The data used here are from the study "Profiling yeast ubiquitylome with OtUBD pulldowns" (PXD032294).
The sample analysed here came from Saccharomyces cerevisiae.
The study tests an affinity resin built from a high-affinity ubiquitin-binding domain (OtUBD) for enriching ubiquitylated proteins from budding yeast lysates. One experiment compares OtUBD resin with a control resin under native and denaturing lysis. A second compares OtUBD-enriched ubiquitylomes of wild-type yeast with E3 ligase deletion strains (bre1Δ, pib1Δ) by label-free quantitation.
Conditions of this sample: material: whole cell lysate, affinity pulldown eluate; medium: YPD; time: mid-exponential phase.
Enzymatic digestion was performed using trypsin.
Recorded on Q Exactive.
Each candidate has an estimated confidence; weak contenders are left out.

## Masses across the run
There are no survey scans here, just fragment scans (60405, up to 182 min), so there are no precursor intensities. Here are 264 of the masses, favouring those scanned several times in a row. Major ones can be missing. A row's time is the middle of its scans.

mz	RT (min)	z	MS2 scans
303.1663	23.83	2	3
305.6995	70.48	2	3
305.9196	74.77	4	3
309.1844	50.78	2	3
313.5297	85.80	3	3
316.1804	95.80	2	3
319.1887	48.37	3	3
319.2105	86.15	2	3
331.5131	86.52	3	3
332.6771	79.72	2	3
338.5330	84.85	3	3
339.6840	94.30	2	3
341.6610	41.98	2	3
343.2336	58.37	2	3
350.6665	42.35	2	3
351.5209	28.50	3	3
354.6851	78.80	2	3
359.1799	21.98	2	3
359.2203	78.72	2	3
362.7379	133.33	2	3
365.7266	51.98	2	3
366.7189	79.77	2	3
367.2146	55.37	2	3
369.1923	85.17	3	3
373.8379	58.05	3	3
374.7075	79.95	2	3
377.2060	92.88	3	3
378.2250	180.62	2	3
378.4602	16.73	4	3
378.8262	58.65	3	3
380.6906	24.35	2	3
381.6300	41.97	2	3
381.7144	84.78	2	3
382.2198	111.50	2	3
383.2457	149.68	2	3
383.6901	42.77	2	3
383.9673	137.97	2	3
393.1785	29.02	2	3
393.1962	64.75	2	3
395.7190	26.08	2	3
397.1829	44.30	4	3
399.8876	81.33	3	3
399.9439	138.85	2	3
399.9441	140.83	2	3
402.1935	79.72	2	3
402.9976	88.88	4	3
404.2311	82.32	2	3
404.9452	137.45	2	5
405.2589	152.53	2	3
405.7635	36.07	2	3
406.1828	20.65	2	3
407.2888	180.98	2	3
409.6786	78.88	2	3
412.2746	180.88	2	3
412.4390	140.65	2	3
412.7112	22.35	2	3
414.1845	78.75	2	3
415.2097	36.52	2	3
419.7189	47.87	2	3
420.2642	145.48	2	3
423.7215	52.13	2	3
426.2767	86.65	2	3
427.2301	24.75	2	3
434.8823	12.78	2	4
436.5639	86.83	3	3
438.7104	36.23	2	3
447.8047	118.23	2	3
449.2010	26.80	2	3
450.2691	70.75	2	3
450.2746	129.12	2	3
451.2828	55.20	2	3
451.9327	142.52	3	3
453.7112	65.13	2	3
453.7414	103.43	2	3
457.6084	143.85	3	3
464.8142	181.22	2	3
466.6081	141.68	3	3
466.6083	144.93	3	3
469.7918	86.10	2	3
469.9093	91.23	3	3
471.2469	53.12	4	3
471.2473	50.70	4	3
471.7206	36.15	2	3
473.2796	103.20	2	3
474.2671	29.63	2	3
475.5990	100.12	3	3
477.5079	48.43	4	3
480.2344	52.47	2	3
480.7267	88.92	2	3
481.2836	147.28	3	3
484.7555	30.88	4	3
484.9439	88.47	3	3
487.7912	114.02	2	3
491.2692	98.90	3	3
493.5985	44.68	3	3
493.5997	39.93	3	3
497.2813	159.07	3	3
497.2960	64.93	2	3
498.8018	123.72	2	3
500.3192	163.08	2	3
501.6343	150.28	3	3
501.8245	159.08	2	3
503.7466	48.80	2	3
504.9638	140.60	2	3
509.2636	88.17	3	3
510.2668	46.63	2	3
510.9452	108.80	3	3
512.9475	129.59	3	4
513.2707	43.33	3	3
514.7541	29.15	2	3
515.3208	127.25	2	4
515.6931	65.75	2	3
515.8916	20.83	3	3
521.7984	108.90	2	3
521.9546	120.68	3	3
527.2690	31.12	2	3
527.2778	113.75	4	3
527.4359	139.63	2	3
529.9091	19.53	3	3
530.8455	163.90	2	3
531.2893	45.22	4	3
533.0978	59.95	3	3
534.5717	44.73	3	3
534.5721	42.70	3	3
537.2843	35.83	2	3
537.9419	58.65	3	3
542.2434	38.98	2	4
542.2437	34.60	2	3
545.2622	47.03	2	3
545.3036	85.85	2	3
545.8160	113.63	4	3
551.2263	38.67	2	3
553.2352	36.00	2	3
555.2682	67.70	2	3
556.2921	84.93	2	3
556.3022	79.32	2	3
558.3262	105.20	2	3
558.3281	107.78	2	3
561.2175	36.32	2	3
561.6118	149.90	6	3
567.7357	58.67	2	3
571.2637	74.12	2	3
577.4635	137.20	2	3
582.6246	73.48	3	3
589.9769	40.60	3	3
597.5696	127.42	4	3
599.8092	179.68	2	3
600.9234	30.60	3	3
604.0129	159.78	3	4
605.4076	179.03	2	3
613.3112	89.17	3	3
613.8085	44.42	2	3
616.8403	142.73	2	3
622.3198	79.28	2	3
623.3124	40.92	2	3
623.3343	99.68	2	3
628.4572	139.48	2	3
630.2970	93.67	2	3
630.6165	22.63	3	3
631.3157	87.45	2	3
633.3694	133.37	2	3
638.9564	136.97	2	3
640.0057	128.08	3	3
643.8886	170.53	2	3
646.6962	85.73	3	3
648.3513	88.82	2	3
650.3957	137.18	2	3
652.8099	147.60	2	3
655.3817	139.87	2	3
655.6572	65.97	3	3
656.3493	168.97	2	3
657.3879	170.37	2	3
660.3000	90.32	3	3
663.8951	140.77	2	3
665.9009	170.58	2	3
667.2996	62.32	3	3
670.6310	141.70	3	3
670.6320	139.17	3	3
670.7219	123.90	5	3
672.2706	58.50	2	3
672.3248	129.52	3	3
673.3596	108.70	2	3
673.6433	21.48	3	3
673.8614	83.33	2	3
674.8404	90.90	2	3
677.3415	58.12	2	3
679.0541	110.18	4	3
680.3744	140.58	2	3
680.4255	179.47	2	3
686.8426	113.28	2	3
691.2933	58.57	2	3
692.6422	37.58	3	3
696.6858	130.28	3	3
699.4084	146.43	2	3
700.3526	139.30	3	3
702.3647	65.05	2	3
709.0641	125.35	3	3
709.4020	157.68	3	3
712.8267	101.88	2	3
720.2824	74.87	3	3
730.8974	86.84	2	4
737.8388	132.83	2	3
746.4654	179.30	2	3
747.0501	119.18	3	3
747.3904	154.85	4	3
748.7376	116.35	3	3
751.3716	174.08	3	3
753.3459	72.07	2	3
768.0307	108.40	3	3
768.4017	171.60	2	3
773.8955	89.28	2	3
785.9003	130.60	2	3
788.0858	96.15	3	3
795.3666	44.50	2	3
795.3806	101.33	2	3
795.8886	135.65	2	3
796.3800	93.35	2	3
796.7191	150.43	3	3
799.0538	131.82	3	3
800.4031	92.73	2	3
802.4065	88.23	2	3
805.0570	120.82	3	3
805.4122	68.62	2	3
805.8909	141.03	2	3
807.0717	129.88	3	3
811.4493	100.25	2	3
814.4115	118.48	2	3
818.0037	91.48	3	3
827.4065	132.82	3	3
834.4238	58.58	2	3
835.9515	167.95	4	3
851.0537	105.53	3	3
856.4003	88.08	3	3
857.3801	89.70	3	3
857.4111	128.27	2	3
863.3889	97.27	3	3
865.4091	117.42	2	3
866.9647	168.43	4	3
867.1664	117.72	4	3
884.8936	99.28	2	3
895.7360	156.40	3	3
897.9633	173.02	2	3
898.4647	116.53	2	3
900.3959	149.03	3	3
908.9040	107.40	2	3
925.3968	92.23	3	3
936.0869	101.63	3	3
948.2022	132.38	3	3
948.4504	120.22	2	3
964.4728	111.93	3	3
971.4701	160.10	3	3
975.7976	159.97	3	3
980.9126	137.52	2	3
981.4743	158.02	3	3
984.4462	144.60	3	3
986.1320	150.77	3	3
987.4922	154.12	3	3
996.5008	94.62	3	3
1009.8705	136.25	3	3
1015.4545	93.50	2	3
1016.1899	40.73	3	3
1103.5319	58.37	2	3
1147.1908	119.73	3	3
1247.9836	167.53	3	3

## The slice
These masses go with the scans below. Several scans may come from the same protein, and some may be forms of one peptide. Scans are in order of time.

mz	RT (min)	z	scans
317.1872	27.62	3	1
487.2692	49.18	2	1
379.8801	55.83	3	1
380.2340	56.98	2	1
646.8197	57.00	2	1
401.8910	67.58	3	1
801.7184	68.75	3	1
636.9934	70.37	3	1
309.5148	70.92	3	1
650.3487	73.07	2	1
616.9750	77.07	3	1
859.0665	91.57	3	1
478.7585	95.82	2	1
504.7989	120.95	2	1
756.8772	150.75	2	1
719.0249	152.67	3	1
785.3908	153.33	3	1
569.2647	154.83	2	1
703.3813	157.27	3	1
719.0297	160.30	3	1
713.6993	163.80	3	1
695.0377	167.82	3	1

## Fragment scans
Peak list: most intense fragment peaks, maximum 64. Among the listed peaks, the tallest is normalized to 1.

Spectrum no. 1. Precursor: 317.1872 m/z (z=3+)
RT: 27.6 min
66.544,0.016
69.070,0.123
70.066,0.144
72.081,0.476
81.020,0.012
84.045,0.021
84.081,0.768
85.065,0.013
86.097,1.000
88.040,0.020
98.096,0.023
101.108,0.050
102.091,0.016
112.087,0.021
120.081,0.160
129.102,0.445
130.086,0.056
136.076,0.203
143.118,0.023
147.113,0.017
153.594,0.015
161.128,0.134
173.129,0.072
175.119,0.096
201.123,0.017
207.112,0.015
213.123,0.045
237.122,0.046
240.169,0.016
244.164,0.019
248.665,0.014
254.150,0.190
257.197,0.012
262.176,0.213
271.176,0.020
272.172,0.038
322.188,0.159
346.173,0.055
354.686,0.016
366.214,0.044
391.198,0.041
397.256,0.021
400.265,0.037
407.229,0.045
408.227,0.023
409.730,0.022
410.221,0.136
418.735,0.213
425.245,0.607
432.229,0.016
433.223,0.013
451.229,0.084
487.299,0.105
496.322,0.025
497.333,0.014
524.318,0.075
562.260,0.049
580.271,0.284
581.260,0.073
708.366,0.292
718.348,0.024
Assignment: IKKEEFR [0.99]
Peak annotations: Imm-E-18 = 84.045 | Imm-K-17 = 84.081 | Imm-L/I = 86.097 | Imm-K = 101.108 | Imm-R-17 = 112.087 | Imm-F = 120.081 | y1 = 175.119 | y2 = 322.188 | y5-17(2+) = 346.173 | y5(2+) = 354.686 | y6-18(2+) = 409.730 | y6-17(2+) = 410.221 | y6(2+) = 418.735 | y3-18 = 433.223 | y3 = 451.229 | y4-18 = 562.260 | y4 = 580.271 | y5 = 708.366

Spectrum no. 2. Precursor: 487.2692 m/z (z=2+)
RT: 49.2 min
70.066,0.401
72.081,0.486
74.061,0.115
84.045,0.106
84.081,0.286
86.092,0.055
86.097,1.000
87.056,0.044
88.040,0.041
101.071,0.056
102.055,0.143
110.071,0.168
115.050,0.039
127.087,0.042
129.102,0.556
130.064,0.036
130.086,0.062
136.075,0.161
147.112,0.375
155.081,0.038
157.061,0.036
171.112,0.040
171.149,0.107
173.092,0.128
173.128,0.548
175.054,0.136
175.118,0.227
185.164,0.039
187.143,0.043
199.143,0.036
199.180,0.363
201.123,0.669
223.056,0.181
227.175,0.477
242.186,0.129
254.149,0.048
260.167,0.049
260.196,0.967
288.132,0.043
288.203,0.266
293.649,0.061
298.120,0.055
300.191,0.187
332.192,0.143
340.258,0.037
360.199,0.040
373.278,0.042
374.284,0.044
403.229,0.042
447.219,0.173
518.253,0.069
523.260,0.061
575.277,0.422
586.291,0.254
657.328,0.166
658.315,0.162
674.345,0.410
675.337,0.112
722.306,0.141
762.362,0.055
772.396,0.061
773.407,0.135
Assignment: SLVVGAN[Deamidated]GAGK [0.99]
Peak annotations: Imm-V = 72.081 | Imm-K-17 = 84.081 | Imm-L/I = 86.097 | y1-18 = 129.102 | y1-17 = 130.086 | y1 = 147.112 | int(VV-28) = 171.149 | a2 = 173.128 | int(VV) = 199.143 | b2 = 201.123 | b3 = 300.191 | y4 = 332.192 | y5 = 447.219 | y6 = 518.253 | y7 = 575.277 | y8 = 674.345 | y9 = 773.407

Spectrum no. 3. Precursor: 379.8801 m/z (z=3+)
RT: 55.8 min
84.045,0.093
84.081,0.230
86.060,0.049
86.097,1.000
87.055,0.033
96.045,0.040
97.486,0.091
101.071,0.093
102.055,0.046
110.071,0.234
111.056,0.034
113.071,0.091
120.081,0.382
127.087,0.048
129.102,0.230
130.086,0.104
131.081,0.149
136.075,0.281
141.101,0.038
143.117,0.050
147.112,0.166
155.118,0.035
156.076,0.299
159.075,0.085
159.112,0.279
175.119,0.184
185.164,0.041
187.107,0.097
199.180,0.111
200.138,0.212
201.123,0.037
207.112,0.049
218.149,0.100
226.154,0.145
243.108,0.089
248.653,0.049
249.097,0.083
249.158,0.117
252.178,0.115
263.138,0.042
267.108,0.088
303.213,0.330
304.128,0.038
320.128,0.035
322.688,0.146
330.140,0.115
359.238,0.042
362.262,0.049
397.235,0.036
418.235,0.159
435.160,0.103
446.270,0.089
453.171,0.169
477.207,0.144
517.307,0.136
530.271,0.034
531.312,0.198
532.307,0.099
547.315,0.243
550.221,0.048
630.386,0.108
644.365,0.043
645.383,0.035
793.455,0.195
Assignment: GTSVYLVDKR [0.99]
Peak annotations: Imm-K-17 = 84.081 | Imm-L/I = 86.097 | a2 = 131.081 | Imm-Y = 136.075 | b2 = 159.075 | y1 = 175.119 | y2 = 303.213 | y6(2+) = 397.235 | y3 = 418.235 | y4 = 517.307 | y5 = 630.386 | y6 = 793.455

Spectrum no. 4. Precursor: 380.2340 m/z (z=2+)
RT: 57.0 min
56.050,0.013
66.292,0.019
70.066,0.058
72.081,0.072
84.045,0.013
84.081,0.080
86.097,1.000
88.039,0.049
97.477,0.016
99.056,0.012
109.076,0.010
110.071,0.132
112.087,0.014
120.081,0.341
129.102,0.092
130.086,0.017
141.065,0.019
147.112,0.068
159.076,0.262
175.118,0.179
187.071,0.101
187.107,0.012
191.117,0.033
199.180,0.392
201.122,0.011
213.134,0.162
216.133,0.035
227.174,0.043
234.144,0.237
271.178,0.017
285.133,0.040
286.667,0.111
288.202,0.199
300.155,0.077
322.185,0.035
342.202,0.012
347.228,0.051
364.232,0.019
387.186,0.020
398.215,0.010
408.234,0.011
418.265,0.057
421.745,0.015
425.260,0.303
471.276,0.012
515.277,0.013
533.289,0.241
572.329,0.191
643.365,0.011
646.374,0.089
Assignment: ILDAISK [0.65]; alternatively LIDAISK [0.35]
Leucine and isoleucine cannot be told apart here.
Peak annotations (top candidate): Imm-K-17 = 84.081 | Imm-L/I = 86.097 | Imm-D = 88.039 | y1-18 = 129.102 | y1-17 = 130.086 | y1 = 147.112 | int(DA-28) = 159.076 | int(DA) = 187.071 | a2 = 199.180 | y4-17(2+) = 201.122 | y2-18 = 216.133 | b2 = 227.174 | y2 = 234.144 | int(LDA) = 300.155 | b3 = 342.202 | y3 = 347.228 | int(DAIS) = 387.186 | y4 = 418.265 | y5-18 = 515.277 | y5 = 533.289 | y6 = 646.374

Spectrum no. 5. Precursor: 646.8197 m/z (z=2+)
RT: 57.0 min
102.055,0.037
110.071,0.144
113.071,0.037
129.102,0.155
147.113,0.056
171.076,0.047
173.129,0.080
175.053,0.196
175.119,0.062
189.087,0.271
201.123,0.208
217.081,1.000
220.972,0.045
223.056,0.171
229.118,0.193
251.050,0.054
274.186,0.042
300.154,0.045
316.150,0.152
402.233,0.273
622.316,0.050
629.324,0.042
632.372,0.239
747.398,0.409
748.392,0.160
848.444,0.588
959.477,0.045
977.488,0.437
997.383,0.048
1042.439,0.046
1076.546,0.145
Assignment: SEVETN[Deamidated]GTSIVR [0.99]
Peak annotations: Imm-E = 102.055 | int(SI-28) = 173.129 | y1 = 175.119 | a2 = 189.087 | int(SI) = 201.123 | b2 = 217.081 | int(EV) = 229.118 | y2 = 274.186 | b3 = 316.150 | y6 = 632.372 | y7 = 747.398 | y8 = 848.444 | y9-18 = 959.477 | y9 = 977.488 | y10 = 1076.546

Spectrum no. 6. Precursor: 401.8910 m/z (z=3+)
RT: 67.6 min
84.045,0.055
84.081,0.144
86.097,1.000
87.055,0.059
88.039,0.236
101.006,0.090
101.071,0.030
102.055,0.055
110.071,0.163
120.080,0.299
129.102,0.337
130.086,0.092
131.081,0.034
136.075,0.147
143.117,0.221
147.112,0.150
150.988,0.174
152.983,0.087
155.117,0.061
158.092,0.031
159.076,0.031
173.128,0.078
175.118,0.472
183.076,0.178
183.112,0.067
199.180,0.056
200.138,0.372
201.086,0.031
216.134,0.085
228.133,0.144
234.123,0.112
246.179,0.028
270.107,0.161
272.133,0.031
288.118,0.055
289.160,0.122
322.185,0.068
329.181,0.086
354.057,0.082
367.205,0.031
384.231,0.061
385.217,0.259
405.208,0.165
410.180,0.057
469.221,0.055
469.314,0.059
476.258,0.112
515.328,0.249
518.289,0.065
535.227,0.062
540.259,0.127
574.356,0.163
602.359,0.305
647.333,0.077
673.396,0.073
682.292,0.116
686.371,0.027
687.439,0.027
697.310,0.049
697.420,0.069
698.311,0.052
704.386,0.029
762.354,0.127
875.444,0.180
Assignment: ISKLDELTER [0.99]
Peak annotations: Imm-E-18 = 84.045 | Imm-K-17 = 84.081 | Imm-L/I = 86.097 | Imm-D = 88.039 | Imm-E = 102.055 | y1-17 = 158.092 | a2 = 173.128 | y1 = 175.118 | b2-18 = 183.112 | y3 = 405.208 | y4 = 518.289 | y5 = 647.333 | b6 = 686.371 | y6 = 762.354 | y7 = 875.444

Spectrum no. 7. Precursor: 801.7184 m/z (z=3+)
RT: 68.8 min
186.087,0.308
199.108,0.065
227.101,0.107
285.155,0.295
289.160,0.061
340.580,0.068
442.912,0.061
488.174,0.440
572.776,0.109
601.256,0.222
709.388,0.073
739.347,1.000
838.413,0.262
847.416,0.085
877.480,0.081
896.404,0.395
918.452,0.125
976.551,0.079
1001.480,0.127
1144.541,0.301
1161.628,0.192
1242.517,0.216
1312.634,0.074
Assignment: not identified

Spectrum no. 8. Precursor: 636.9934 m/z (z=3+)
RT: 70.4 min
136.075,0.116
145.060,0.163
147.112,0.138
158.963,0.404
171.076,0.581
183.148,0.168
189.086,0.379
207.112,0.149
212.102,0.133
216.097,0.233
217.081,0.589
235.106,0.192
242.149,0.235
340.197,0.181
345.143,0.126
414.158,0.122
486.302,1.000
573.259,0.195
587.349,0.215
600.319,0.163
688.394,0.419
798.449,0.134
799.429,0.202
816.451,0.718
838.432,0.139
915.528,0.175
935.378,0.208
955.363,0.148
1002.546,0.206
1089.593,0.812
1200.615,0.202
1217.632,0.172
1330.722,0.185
Assignment: TDQSFLQSSVQTTPNKK [0.99]
Peak annotations: y1 = 147.112 | a2 = 189.086 | int(SF-28) = 207.112 | int(PN) = 212.102 | int(QS) = 216.097 | b2 = 217.081 | int(SF) = 235.106 | int(LQ) = 242.149 | int(PNK) = 340.197 | b3 = 345.143 | b4-18 = 414.158 | y4 = 486.302 | y5 = 587.349 | y11-18(2+) = 600.319 | y6 = 688.394 | y7-18 = 798.449 | y7-17 = 799.429 | y7 = 816.451 | y15-17(2+) = 838.432 | y8 = 915.528 | y9 = 1002.546 | y10 = 1089.593 | y11-17 = 1200.615 | y11 = 1217.632 | y12 = 1330.722

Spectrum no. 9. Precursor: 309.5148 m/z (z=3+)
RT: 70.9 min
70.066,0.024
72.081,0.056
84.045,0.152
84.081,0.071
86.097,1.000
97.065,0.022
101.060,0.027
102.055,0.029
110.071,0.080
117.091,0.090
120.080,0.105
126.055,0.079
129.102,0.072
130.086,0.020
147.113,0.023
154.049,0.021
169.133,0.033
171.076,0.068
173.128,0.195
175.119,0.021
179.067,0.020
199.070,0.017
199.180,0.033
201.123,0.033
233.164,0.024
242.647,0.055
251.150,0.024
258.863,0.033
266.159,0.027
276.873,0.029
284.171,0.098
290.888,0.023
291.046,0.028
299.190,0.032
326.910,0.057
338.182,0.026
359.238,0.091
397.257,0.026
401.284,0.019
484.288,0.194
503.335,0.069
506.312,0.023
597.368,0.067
Assignment: ESLLSLHK [0.99]
Peak annotations: Imm-E-18 = 84.045 | Imm-K-17 = 84.081 | Imm-L/I = 86.097 | a1 = 102.055 | Imm-H = 110.071 | y1-18 = 129.102 | y1-17 = 130.086 | y1 = 147.113 | int(SL-28) = 173.128 | b2-18 = 199.070 | int(SL) = 201.123 | y4(2+) = 242.647 | int(LH) = 251.150 | y2-18 = 266.159 | y2 = 284.171 | y5(2+) = 299.190 | int(SLH) = 338.182 | y3 = 397.257 | y4 = 484.288 | y5 = 597.368

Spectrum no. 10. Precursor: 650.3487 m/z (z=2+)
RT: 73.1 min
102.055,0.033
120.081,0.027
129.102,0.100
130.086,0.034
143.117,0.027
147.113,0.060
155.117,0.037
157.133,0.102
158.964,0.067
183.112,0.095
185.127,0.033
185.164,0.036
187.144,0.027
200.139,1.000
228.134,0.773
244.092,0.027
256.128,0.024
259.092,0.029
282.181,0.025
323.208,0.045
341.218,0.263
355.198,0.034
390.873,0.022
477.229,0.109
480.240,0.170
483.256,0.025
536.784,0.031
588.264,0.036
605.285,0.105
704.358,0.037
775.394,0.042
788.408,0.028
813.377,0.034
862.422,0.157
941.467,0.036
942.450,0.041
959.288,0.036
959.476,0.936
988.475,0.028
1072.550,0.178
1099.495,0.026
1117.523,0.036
Assignment: NILPSAVQSNEK [0.99]
Peak annotations: Imm-E = 102.055 | y1-18 = 129.102 | y1-17 = 130.086 | y1 = 147.113 | a2 = 200.139 | b2 = 228.134 | int(NE) = 244.092 | int(PSA) = 256.128 | b3-18 = 323.208 | b3 = 341.218 | int(PSAV) = 355.198 | y4 = 477.229 | y9(2+) = 480.240 | int(PSAVQ) = 483.256 | y10(2+) = 536.784 | y5-17 = 588.264 | y5 = 605.285 | y6 = 704.358 | y7 = 775.394 | y8 = 862.422 | y9-18 = 941.467 | y9-17 = 942.450 | y9 = 959.476 | y10 = 1072.550

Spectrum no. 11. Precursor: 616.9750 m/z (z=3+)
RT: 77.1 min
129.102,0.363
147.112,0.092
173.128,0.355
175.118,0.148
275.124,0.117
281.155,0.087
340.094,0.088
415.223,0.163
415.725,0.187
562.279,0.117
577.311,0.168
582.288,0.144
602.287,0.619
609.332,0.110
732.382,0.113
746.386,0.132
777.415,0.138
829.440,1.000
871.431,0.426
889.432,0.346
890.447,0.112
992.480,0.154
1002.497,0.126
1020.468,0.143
Assignment: TRTDQISSMPGINEATK [0.90]
Peak annotations: y1-18 = 129.102 | y1 = 147.112 | y8(2+) = 415.223 | y5 = 562.279 | int(PGINEA) = 582.288 | b5 = 602.287 | y7 = 732.382 | y8 = 829.440 | b8-18 = 871.431 | b8 = 889.432 | a9 = 992.480 | b9 = 1020.468

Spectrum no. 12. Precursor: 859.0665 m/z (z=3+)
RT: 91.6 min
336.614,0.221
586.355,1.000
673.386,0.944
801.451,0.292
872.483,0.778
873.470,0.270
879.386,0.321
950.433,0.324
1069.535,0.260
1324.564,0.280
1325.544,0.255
Assignment: TPTPTYM[Oxidation]AANMEYNTAQSPQTLK with an M+1 precursor [0.85]
Peak annotations: y5 = 586.355 | y6 = 673.386 | y7 = 801.451 | y8 = 872.483 | b8 = 879.386 | b9 = 950.433 | b12 = 1324.564

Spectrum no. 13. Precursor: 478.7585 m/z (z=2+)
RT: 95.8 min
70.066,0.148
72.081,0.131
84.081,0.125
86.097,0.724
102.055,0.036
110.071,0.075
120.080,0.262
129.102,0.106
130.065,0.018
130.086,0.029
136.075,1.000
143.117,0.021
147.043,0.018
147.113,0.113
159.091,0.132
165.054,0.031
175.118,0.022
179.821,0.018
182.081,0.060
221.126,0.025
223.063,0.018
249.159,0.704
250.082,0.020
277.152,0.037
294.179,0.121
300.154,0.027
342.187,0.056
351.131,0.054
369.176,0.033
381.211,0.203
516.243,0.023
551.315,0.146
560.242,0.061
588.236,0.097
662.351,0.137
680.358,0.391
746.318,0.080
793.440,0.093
Assignment: YIEGISFK [0.99]
Peak annotations: Imm-K-17 = 84.081 | Imm-L/I = 86.097 | Imm-E = 102.055 | Imm-F = 120.080 | y1-18 = 129.102 | y1-17 = 130.086 | Imm-Y = 136.075 | y1 = 147.113 | a2 = 249.159 | b2 = 277.152 | y2 = 294.179 | int(IEG) = 300.154 | y3 = 381.211 | y5 = 551.315 | y6-18 = 662.351 | y6 = 680.358 | y7 = 793.440

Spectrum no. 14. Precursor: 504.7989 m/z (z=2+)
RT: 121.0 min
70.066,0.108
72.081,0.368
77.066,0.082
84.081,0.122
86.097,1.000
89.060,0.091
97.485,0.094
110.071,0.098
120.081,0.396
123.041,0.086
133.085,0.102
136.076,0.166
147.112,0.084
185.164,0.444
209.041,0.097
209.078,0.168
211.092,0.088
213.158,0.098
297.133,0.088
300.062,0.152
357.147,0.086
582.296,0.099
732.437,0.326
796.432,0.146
Assignment: unknown

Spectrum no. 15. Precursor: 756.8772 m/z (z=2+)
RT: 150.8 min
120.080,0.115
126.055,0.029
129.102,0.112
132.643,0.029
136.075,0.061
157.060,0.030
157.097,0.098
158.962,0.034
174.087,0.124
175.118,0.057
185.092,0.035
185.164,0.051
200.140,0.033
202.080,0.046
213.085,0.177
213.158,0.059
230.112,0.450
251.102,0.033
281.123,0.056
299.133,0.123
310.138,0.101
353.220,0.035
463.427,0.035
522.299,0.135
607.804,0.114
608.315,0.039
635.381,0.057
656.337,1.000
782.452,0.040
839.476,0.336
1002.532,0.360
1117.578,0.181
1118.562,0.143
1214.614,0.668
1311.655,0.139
Assignment: NSPPDYGFILFSR [0.99]
Peak annotations: Imm-F = 120.080 | Imm-Y = 136.075 | int(SP-28) = 157.097 | a2 = 174.087 | y1 = 175.118 | int(SP) = 185.092 | b2 = 202.080 | int(PD) = 213.085 | b3-18 = 281.123 | b3 = 299.133 | int(PPD) = 310.138 | y4 = 522.299 | y10(2+) = 607.804 | y5 = 635.381 | y11(2+) = 656.337 | y6 = 782.452 | y7 = 839.476 | y8 = 1002.532 | y10 = 1214.614 | y11 = 1311.655

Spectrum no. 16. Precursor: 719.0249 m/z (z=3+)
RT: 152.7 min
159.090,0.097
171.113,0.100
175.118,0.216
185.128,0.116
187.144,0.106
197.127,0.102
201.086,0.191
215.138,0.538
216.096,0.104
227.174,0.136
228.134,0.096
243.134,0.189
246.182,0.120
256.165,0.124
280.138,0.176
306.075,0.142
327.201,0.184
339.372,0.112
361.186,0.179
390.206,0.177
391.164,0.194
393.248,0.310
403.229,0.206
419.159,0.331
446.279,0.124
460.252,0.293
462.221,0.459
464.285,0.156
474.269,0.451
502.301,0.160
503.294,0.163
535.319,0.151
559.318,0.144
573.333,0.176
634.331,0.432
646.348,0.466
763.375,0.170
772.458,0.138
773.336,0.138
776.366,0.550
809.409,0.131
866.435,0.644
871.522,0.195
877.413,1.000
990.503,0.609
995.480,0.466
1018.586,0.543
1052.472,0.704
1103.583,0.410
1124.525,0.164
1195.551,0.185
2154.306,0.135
Assignment: HAAPPSTNFEILNEMLNTR [0.99]
Peak annotations: y1 = 175.118 | b3 = 280.138 | y3 = 390.206 | b9(2+) = 462.221 | y4 = 503.294 | y5 = 634.331 | y6 = 763.375 | b8 = 776.366 | y7 = 877.413 | y8 = 990.503 | b10 = 1052.472 | y9 = 1103.583

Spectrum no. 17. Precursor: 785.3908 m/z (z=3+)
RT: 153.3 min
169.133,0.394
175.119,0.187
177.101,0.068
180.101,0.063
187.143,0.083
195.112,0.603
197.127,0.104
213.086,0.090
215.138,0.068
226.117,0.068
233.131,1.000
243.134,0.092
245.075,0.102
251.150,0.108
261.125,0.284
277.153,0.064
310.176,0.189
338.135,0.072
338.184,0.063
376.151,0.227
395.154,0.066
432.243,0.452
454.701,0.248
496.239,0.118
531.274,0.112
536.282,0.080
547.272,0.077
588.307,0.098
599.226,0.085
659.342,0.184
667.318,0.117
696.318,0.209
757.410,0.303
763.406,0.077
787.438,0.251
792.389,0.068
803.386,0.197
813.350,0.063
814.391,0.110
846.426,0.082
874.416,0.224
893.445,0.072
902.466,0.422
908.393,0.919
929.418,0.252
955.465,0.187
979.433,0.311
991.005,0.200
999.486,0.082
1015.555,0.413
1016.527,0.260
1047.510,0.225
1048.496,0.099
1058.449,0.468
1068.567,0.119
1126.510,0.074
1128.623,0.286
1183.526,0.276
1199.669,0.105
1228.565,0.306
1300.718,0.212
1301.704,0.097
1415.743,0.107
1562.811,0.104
Assignment: M[Oxidation]IDSSLEFDTALIDKAENLGR [0.99]
Peak annotations: y1 = 175.119 | b2-64 = 197.127 | a2 = 233.131 | b2 = 261.125 | b3 = 376.151 | y5 = 588.307 | y6 = 659.342 | y7 = 787.438 | y15(2+) = 846.426 | y8 = 902.466 | y9 = 1015.555 | y19(2+) = 1047.510 | y10 = 1128.623 | y11 = 1199.669 | y12 = 1300.718 | y13 = 1415.743 | y14 = 1562.811

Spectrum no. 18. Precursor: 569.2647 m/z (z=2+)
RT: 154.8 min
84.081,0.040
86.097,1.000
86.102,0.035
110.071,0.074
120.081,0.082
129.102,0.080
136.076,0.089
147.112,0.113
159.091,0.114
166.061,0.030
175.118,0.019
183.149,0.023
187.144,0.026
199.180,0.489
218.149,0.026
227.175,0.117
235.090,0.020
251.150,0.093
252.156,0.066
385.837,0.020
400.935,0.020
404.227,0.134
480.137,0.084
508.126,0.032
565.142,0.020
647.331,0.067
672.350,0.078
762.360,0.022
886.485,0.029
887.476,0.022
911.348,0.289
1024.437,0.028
Assignment: LLC[Methylthio]DGWWAK [0.99]
Peak annotations: Imm-K-17 = 84.081 | Imm-L/I = 86.097 | y1-18 = 129.102 | y1 = 147.112 | Imm-W = 159.091 | a2 = 199.180 | y2 = 218.149 | b2 = 227.175 | y3 = 404.227 | y5 = 647.331 | y6 = 762.360 | y7 = 911.348 | y8 = 1024.437

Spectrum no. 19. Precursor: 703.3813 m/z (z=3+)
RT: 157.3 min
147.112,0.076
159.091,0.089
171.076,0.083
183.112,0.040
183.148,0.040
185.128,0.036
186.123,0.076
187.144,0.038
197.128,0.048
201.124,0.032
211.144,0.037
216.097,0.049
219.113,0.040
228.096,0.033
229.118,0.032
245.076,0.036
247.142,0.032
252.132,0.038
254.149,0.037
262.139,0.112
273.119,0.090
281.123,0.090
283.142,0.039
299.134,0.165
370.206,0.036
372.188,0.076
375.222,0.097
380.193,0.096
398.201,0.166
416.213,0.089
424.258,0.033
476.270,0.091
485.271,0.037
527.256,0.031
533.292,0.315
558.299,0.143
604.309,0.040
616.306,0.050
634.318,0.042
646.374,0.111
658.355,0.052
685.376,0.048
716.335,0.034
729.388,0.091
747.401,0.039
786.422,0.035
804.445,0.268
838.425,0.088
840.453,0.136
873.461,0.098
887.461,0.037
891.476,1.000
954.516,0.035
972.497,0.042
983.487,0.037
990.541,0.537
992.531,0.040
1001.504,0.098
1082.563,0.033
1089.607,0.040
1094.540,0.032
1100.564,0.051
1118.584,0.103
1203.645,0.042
Assignment: AGSTVFALGTNVVSTGLGTIDK [0.99]
Peak annotations: y1 = 147.112 | int(TV-18) = 183.112 | int(AL) = 185.128 | int(TV) = 201.124 | b3 = 216.097 | int(FA) = 219.113 | int(ID) = 229.118 | int(VF) = 247.142 | y2 = 262.139 | int(GTN) = 273.119 | b4-18 = 299.134 | int(GTNV) = 372.188 | y3 = 375.222 | b5-18 = 398.201 | b5 = 416.213 | y4 = 476.270 | y5 = 533.292 | b7-18 = 616.306 | b7 = 634.318 | y6 = 646.374 | b8-18 = 729.388 | b8 = 747.401 | y8 = 804.445 | y9-18 = 873.461 | b10-18 = 887.461 | y9 = 891.476 | y10 = 990.541 | b11-18 = 1001.504 | y11 = 1089.607 | b12-18 = 1100.564 | b12 = 1118.584 | y12 = 1203.645

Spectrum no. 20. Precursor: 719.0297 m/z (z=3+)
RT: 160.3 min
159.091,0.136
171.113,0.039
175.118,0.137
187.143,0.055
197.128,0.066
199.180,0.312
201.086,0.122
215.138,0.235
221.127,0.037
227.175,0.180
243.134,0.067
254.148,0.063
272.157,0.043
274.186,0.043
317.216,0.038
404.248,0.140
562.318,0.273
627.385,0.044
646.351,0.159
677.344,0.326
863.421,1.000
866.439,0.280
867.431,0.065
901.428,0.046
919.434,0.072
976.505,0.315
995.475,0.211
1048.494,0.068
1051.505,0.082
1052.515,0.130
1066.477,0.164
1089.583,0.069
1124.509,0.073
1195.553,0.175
Assignment: ILSASQDGFM[Oxidation]LIWDSASGLK [0.90]
Peak annotations: Imm-W = 159.091 | int(GL) = 171.113 | a2 = 199.180 | b2 = 227.175 | int(LSA-18) = 254.148 | int(LSA) = 272.157 | y3 = 317.216 | y4 = 404.248 | y6 = 562.318 | y7 = 677.344 | y8 = 863.421 | b9-18 = 901.428 | b9 = 919.434 | y9 = 976.505 | b10 = 1066.477 | y10 = 1089.583

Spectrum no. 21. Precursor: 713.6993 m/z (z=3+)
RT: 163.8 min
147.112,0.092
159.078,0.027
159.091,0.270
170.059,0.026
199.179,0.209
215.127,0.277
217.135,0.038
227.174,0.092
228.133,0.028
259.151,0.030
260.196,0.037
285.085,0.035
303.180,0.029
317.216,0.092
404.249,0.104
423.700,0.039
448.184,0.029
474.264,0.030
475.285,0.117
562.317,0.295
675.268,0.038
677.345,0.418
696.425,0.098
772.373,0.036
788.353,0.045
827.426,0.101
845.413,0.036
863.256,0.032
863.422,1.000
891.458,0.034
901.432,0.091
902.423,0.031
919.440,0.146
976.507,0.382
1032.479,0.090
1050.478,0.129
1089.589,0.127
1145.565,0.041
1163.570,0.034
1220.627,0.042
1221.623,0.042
Compared with scan 20, this peptide measures about 15.99 Da lighter. Recurring here: scan 20's b9, y3, y4, y6, y7, y8, y9 and y10. Moved by the same mass: that scan's b10 to 1050.478.
Assignment: ILSASQDGFMLIWDSASGLK [0.99]
Peak annotations: y1 = 147.112 | Imm-W = 159.091 | a2 = 199.179 | b2 = 227.174 | y2 = 260.196 | y3 = 317.216 | y4 = 404.249 | y8-17(2+) = 423.700 | int(QDGF) = 448.184 | y5 = 475.285 | y6 = 562.317 | y7 = 677.345 | b8 = 772.373 | y8-18 = 845.413 | y8 = 863.422 | a9 = 891.458 | b9-18 = 901.432 | b9-17 = 902.423 | b9 = 919.440 | y9 = 976.507 | b10-18 = 1032.479 | b10 = 1050.478 | y10 = 1089.589 | b11-18 = 1145.565 | b11 = 1163.570 | y11 = 1220.627 | y11+i = 1221.623

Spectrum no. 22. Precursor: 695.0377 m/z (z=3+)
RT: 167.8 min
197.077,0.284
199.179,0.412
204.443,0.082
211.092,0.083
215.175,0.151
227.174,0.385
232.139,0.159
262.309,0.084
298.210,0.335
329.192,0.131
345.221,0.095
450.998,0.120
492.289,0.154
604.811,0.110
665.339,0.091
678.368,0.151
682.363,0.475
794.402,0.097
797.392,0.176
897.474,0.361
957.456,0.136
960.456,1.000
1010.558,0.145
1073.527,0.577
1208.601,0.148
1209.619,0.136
Assignment: ILALGGNSGNIIYDW[Trp->Kynurenin]FIGR [0.90]
Peak annotations: a2 = 199.179 | b2 = 227.174 | y2 = 232.139 | b3 = 298.210 | y3 = 345.221 | y4 = 492.289 | y5-17 = 665.339 | y5 = 682.363 | y6 = 797.392 | b10 = 897.474 | y7 = 960.456 | b11 = 1010.558 | y8 = 1073.527

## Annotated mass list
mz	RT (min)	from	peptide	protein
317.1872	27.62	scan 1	IKKEEFR	TCB2
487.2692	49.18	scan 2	SLVVGAN[Deamidated]GAGK	CAF16
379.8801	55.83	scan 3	GTSVYLVDKR	DIS3
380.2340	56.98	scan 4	ILDAISK (I or L uncertain)	GEA1 (or a close relative)
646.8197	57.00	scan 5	SEVETN[Deamidated]GTSIVR	TCB2
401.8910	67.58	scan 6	ISKLDELTER	YGR111W
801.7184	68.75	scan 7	not assigned	-
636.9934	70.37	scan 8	TDQSFLQSSVQTTPNKK	AMN1
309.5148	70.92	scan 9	ESLLSLHK	YGR111W
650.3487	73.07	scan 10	NILPSAVQSNEK	VTC5
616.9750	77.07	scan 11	TRTDQISSMPGINEATK	TCB2
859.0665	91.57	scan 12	TPTPTYM[Oxidation]AANMEYNTAQSPQTLK with an M+1 precursor	STE4
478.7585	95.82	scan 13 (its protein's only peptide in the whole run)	YIEGISFK	ERD2 (rests on one peptide)
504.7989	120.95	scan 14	not assigned	-
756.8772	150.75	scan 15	NSPPDYGFILFSR	VTC5
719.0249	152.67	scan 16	HAAPPSTNFEILNEMLNTR	DIS3
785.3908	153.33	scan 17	M[Oxidation]IDSSLEFDTALIDKAENLGR	VTC5
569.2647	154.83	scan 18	LLC[Methylthio]DGWWAK	ERG24
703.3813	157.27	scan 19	AGSTVFALGTNVVSTGLGTIDK	TCB2
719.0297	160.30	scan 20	ILSASQDGFM[Oxidation]LIWDSASGLK	STE4
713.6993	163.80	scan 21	ILSASQDGFMLIWDSASGLK	STE4
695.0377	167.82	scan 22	ILALGGNSGNIIYDW[Trp->Kynurenin]FIGR	ERG24

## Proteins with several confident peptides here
- Scans 1, 5, 11 and 19: 4 peptides of Tricalbin-2 (TCB2, P48231). These scans cover residues 8-24, 39-50, 822-828 and 1134-1155 of its 1178 residues.
- Scans 3 and 16: 2 peptides of Exosome complex exonuclease DIS3 (DIS3, Q08162). These scans cover residues 591-600 and 755-773 of its 1001 residues.
- Scans 6 and 9: 2 peptides of Uncharacterized protein YGR111W (YGR111W, P53265). These scans cover residues 193-202 and 233-240 of its 400 residues.
- Scans 10, 15 and 17: 3 peptides of Vacuole transporter chaperone complex subunit 5 (VTC5, P38966). These scans cover residues 253-273, 342-353 and 673-685 of its 869 residues.
- Scans 12, 20 and 21: 2 peptides of Guanine nucleotide-binding protein subunit beta (STE4, P18851). These scans cover residues 107-126 and 318-340 of its 423 residues.
- Scans 18 and 22: 2 peptides of Delta(14)-sterol reductase ERG24 (ERG24, P32462). These scans cover residues 183-201 and 357-365 of its 438 residues.